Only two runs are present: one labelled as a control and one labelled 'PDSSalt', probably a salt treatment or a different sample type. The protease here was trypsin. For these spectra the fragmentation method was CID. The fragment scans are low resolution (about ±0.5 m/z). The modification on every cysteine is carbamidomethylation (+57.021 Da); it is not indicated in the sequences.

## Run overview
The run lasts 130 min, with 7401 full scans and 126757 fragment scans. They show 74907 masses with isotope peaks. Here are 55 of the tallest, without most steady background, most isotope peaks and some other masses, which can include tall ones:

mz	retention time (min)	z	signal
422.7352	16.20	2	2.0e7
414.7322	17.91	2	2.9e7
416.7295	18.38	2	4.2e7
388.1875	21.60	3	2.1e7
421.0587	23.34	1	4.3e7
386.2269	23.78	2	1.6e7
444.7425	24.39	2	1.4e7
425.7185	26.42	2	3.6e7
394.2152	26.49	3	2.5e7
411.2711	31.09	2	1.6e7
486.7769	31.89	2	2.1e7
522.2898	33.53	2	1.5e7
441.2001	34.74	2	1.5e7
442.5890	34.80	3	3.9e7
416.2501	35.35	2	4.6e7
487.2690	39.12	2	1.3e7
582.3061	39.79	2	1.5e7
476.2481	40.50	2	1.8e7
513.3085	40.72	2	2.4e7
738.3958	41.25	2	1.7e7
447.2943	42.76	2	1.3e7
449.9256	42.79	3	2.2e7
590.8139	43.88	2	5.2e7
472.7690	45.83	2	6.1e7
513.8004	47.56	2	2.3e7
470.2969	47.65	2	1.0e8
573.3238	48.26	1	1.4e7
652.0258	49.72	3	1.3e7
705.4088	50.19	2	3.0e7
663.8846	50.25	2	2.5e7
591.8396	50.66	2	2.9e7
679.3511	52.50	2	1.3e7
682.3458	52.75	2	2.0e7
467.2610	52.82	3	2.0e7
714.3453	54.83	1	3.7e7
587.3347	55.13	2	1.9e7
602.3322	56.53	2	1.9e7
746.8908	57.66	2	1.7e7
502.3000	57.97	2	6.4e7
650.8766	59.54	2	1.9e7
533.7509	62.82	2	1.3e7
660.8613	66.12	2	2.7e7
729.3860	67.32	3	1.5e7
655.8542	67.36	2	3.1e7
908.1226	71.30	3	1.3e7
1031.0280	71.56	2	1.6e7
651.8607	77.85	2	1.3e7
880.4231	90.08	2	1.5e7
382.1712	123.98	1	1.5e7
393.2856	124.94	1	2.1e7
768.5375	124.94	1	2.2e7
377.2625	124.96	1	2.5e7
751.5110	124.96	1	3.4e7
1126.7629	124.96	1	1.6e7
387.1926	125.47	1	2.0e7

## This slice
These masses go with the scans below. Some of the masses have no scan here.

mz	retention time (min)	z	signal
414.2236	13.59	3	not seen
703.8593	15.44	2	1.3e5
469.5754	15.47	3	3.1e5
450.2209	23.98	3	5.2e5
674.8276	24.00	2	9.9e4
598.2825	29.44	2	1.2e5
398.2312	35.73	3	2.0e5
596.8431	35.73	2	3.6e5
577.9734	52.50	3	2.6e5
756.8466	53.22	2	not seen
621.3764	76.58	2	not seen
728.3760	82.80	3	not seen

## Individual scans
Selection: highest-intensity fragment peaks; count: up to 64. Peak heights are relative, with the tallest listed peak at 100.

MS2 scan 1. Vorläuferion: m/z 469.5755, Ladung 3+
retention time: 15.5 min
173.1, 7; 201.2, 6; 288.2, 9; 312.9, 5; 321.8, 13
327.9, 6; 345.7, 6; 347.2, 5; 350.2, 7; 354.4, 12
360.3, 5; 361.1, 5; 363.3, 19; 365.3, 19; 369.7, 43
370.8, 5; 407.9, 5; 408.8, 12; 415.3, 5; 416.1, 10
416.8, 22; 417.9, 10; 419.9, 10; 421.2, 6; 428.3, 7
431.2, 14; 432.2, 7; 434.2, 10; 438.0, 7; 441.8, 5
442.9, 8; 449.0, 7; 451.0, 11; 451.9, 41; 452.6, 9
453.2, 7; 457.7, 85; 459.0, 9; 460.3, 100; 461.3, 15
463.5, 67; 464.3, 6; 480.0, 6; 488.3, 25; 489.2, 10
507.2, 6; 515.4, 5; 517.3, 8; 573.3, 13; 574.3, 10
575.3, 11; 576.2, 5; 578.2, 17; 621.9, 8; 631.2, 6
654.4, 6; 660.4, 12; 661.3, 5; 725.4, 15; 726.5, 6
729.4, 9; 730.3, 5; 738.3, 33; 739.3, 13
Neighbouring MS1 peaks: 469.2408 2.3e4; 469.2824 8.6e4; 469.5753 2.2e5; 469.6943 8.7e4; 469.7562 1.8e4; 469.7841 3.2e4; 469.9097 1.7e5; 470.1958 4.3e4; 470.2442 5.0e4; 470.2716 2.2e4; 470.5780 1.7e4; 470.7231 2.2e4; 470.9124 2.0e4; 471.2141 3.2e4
Interpretation: KLTETSGDSGANVK
How sure: 0.99
Ions assigned:
288.2: y6^2
345.7: y7^2
360.3: y3
365.3: y8-18^2
416.8: b8^2
431.2: y4
460.3: b9^2
463.5: p-18^3
488.3: y5
489.2: y5+i
573.3: b5
575.3: y6
576.2: y6+i
621.9: b13-18^2
660.4: b6
661.3: b6+i
729.4: y8-18

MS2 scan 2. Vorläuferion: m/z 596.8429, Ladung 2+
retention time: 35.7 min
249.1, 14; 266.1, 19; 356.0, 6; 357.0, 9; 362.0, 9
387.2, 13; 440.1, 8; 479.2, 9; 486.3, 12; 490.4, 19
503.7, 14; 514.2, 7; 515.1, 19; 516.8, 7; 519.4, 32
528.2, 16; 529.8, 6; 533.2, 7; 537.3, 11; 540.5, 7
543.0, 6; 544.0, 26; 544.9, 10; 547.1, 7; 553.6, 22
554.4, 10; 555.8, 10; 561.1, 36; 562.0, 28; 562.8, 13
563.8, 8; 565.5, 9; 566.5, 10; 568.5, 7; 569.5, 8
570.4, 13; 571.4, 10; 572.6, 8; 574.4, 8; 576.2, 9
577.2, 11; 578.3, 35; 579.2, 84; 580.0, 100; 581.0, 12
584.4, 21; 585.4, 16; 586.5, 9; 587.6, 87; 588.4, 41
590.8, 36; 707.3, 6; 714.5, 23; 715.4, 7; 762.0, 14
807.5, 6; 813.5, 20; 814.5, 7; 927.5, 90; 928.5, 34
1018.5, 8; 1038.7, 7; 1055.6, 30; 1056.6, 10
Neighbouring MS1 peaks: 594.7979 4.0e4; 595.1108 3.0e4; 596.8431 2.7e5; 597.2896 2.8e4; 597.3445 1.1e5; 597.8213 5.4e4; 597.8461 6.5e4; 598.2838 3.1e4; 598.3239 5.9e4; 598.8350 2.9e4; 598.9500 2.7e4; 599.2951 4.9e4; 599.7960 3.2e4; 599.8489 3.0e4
Interpretation: HQNVDIVVIR
How sure: 0.99
Ions assigned:
249.1: b2-17
266.1: b2
387.2: y3
479.2: b4
486.3: y4
519.4: y9-18^2
528.2: y9^2
576.2: b5-18
577.2: b5-17
587.6: p-18^2
707.3: b6
714.5: y6
715.4: y6+i
813.5: y7
814.5: y7+i
927.5: y8
928.5: y8+i
1018.5: b9
1038.7: y9-17
1055.6: y9
1056.6: y9+i

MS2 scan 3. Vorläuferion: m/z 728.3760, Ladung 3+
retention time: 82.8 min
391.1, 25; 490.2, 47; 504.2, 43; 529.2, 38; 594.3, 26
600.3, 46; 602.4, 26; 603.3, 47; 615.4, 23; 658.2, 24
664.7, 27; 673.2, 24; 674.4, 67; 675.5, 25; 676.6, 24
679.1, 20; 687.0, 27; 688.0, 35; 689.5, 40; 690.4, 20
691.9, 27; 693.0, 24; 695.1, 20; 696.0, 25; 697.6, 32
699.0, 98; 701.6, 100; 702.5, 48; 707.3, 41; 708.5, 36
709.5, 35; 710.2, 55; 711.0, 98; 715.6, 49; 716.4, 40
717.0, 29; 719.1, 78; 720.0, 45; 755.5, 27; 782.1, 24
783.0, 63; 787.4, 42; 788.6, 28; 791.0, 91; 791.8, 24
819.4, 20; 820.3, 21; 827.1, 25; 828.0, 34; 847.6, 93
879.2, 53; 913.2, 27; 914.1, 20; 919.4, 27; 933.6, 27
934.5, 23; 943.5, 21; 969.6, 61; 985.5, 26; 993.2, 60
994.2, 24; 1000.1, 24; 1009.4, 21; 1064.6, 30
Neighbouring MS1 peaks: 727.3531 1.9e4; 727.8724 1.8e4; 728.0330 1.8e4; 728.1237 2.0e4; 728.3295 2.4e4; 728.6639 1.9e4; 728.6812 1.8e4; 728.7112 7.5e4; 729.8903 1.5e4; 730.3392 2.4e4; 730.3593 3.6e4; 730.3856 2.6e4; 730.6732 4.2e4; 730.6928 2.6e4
Interpretation: VVFFTNSGTEANELALMIAR
How sure: 0.90
Ions assigned:
490.2: y4
594.3: b5
603.3: y5
674.4: y6
675.5: y6+i
695.1: y13^2
699.0: b13^2
755.5: b14^2
782.1: b15-18^2
787.4: y7
791.0: b15^2
847.6: b16^2
913.2: b17^2
919.4: y17^2
969.6: b18^2
993.2: y18^2

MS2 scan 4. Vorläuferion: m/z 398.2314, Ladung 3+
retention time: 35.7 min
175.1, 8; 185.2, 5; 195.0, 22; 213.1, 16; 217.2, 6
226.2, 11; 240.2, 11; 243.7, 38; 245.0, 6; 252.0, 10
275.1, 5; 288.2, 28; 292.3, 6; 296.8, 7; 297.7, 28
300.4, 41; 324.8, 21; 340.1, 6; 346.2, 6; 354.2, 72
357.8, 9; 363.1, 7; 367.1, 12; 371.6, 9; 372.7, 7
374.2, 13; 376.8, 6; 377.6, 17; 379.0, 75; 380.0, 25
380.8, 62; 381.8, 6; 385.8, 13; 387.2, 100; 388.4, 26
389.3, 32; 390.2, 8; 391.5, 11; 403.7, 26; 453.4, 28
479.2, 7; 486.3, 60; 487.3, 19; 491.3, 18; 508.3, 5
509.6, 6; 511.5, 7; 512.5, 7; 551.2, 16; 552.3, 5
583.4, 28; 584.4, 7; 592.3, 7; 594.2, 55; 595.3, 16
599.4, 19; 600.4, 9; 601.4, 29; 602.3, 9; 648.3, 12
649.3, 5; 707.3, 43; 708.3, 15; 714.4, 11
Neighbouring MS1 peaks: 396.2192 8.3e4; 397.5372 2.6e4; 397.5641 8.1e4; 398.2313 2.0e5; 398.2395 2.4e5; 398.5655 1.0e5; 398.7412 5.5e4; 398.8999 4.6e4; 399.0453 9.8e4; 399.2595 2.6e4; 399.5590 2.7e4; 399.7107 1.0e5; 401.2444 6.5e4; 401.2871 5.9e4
Same neutral mass as scan 2, at another charge and at about the same time. The peaks in common include scan 2's b4, b6, y3, y4 and y6.
Interpretation: HQNVDIVVIR
How sure: 0.99
Ions assigned:
175.1: y1
240.2: b4^2
243.7: y4^2
288.2: y2
297.7: b5^2
300.4: y5^2
354.2: b6^2
357.8: y6^2
363.1: b3-17
387.2: y3
388.4: y3+i
403.7: b7^2
453.4: b8^2
479.2: b4
486.3: y4
487.3: y4+i
594.2: b5
595.3: b5+i
599.4: y5
600.4: y5+i
707.3: b6
708.3: b6+i
714.4: y6

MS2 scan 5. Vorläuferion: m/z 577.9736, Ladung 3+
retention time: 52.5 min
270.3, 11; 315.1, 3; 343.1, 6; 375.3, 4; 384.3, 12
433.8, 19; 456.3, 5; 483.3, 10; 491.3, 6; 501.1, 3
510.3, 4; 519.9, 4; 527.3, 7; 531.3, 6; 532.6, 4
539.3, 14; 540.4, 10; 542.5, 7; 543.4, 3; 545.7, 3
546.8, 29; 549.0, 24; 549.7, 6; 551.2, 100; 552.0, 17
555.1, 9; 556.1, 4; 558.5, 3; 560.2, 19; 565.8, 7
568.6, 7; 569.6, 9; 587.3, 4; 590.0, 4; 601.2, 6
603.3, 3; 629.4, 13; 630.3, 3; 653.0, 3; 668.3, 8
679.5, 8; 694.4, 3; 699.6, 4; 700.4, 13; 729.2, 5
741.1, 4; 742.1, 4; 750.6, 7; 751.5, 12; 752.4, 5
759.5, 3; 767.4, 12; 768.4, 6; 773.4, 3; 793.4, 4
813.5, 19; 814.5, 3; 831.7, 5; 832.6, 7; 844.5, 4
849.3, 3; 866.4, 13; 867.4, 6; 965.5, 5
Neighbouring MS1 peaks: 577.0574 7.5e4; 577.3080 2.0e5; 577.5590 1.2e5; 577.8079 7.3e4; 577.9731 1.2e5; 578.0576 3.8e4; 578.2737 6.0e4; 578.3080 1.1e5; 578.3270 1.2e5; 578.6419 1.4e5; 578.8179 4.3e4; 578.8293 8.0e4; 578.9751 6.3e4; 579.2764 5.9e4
Interpretation: HVVFGQVVDGYGVVEK
How sure: 0.99
Ions assigned:
375.3: y3
384.3: b7^2
433.8: b8^2 or y8^2
456.3: y4-18
483.3: b4 or y9^2
491.3: b9^2
519.9: b10^2
531.3: y5
668.3: b6
679.5: b13^2
694.4: y6
751.5: y7
752.4: y7+i
767.4: b7
768.4: b7+i
793.4: b15^2
866.4: y8
867.4: y8+i
965.5: y9

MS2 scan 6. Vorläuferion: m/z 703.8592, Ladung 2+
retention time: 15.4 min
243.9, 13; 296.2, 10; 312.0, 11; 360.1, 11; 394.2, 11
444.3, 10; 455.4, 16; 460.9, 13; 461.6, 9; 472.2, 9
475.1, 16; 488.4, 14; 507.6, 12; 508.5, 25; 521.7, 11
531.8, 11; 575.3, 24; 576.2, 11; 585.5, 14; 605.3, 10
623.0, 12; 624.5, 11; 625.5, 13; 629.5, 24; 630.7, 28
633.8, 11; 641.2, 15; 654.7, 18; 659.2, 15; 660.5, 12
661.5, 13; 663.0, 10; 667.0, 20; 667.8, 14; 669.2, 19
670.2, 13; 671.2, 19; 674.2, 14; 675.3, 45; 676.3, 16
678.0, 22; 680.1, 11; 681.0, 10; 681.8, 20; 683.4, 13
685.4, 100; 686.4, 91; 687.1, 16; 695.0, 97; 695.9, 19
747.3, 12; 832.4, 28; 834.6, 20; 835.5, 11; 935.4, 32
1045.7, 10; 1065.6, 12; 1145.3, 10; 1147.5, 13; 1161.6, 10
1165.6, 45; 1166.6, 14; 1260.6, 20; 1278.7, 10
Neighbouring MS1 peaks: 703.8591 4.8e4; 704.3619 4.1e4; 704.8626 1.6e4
The same neutral mass as scan 1, at another charge and at about the same time. Shared peaks include scan 1's y3, y5 and y6.
Interpretation: KLTETSGDSGANVK
How sure: 0.99
Ions assigned:
360.1: y3
444.3: a4
472.2: b4
488.4: y5
575.3: y6
576.2: y6+i
695.0: p-18^2
747.3: y8
832.4: b8
935.4: y10
1147.5: y12-18
1161.6: b12
1165.6: y12
1166.6: y12+i
1260.6: b13
1278.7: y13

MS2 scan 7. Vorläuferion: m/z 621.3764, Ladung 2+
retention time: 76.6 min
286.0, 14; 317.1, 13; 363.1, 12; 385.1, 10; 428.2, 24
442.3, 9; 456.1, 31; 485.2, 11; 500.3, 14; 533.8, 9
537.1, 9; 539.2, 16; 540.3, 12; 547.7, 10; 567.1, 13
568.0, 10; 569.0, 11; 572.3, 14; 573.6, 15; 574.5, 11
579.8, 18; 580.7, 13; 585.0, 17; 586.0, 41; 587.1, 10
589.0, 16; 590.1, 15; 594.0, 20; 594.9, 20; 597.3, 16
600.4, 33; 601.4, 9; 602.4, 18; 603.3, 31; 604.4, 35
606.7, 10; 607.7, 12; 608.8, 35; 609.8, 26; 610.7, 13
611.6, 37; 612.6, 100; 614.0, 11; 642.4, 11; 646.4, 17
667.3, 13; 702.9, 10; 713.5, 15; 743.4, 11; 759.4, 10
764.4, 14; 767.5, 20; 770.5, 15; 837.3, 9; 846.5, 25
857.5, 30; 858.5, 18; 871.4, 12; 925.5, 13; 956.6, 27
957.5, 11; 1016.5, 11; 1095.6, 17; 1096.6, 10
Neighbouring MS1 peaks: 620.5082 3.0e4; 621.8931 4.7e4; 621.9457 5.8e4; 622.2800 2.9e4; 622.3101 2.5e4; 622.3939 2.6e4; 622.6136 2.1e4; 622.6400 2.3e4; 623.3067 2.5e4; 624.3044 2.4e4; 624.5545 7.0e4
Interpretation: DAVVSGLGLLGIK
How sure: 0.99
Ions assigned:
286.0: b3
317.1: y3
385.1: b4
600.4: y6
601.4: y6+i
612.6: p-18^2
642.4: b7
713.5: y7
770.5: y8
857.5: y9
858.5: y9+i
925.5: b10
956.6: y10
957.5: y10+i
1095.6: b12
1096.6: b12+i

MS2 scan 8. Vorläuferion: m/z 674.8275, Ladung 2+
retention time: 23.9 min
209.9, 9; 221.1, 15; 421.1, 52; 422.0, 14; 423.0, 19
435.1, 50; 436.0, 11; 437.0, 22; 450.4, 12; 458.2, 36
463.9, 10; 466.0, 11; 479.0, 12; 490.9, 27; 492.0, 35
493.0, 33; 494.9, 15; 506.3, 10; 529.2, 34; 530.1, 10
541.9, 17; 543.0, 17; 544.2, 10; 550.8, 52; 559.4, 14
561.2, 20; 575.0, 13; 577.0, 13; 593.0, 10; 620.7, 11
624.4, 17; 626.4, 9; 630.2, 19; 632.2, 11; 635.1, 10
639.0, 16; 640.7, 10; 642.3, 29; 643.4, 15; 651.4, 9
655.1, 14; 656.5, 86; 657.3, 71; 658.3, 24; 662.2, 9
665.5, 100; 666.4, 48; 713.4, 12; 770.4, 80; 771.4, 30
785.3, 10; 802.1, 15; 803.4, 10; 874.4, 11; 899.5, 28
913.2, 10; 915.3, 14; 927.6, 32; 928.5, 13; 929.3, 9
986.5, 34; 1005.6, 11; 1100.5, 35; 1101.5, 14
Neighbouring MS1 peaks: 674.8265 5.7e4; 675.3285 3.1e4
Interpretation: TFNSEGALASHSK
How sure: 0.99
Ions assigned:
221.1: a2
450.4: y9^2
458.2: y4
529.2: y5
530.1: y5+i
550.8: y11^2
561.2: b5-18
624.4: y6-18 or y12^2
642.3: y6
643.4: y6+i
665.5: p-18^2
713.4: y7
770.4: y8
771.4: y8+i
874.4: b9-17
899.5: y9
986.5: y10
1100.5: y11
1101.5: y11+i

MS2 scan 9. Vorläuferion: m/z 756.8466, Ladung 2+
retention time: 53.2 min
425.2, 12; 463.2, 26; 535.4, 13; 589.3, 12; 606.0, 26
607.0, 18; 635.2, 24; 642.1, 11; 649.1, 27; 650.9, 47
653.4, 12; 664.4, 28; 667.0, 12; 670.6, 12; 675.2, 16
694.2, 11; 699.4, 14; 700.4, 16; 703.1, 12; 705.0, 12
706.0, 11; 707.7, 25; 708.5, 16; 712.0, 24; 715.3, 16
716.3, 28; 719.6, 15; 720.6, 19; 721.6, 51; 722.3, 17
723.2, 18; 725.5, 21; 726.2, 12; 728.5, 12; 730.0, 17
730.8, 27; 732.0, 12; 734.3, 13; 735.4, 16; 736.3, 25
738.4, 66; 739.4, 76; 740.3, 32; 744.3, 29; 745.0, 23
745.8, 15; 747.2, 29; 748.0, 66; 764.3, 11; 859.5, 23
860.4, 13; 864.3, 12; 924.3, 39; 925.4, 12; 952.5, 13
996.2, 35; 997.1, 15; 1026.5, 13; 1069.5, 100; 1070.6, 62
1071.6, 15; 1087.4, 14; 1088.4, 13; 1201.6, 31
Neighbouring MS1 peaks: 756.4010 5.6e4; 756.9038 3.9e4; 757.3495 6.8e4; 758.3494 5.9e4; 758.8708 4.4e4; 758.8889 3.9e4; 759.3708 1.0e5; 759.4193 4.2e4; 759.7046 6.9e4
Interpretation: LVVNYCDWGGSSR
How sure: 0.99
Ions assigned:
463.2: y5
589.3: b5
649.1: y6
650.9: y11^2
700.4: y12^2
748.0: p-18^2
764.3: y7
864.3: b7
924.3: y8
925.4: y8+i
1087.4: y9
1201.6: y10

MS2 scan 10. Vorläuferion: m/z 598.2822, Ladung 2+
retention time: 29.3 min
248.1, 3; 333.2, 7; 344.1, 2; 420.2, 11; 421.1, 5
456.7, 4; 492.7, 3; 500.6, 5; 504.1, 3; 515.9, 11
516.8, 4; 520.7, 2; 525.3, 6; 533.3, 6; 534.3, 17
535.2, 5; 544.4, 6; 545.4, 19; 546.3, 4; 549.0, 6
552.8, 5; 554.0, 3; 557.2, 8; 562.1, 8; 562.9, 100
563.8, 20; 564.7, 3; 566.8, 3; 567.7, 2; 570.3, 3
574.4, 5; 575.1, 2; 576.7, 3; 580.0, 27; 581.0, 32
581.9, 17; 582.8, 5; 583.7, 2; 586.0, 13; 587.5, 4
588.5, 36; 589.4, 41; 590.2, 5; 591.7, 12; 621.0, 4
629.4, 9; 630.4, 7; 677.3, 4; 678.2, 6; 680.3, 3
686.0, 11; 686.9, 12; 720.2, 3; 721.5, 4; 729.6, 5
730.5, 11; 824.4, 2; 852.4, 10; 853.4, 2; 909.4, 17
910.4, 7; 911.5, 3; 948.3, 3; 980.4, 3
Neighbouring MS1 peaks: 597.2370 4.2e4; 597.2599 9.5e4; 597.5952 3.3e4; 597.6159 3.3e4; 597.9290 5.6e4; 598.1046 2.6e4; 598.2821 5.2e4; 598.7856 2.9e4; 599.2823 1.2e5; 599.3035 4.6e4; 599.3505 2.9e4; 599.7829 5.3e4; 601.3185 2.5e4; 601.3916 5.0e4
Interpretation: GASAGGDGFEVTK
How sure: 0.90
Ions assigned:
248.1: y2
344.1: b5
534.3: y11^2
589.4: p-18^2
680.3: y6
720.2: b9
852.4: y8
853.4: y8+i
909.4: y9
910.4: y9+i
948.3: b11
980.4: y10

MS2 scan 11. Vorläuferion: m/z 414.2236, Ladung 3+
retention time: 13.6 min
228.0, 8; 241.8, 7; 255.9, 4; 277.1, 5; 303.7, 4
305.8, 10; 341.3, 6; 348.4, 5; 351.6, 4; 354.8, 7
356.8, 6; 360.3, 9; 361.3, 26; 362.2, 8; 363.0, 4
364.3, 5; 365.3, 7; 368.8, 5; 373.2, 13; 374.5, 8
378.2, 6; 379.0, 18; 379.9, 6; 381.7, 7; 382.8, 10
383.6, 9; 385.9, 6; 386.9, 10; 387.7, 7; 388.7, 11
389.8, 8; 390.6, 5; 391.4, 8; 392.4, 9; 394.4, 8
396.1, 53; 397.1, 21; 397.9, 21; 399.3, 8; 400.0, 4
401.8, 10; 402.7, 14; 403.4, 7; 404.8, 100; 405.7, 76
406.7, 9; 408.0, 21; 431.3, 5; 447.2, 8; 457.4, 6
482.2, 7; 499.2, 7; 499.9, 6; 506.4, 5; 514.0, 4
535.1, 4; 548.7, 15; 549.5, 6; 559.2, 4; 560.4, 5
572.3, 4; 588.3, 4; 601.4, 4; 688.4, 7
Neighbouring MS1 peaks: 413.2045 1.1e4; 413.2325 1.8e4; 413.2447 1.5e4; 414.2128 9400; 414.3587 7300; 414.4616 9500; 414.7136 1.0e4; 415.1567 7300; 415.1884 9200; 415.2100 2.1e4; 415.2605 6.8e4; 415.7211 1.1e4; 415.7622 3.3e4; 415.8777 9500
Interpretation: RMGHAGAIVSGGK
How sure: 0.45
Ions assigned:
305.8: b6^2
388.7: b8-18^2
447.2: y5
482.2: b4
560.4: y6
688.4: y8

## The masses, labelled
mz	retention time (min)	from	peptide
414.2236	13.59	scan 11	RMGHAGAIVSGGK (only a guess)
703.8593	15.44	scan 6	KLTETSGDSGANVK
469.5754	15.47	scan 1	KLTETSGDSGANVK
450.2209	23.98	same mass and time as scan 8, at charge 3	TFNSEGALASHSK
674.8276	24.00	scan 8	TFNSEGALASHSK
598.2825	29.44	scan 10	GASAGGDGFEVTK
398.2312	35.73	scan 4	HQNVDIVVIR
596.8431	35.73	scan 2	HQNVDIVVIR
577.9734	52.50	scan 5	HVVFGQVVDGYGVVEK
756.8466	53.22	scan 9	LVVNYCDWGGSSR
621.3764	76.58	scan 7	DAVVSGLGLLGIK
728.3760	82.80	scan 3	VVFFTNSGTEANELALMIAR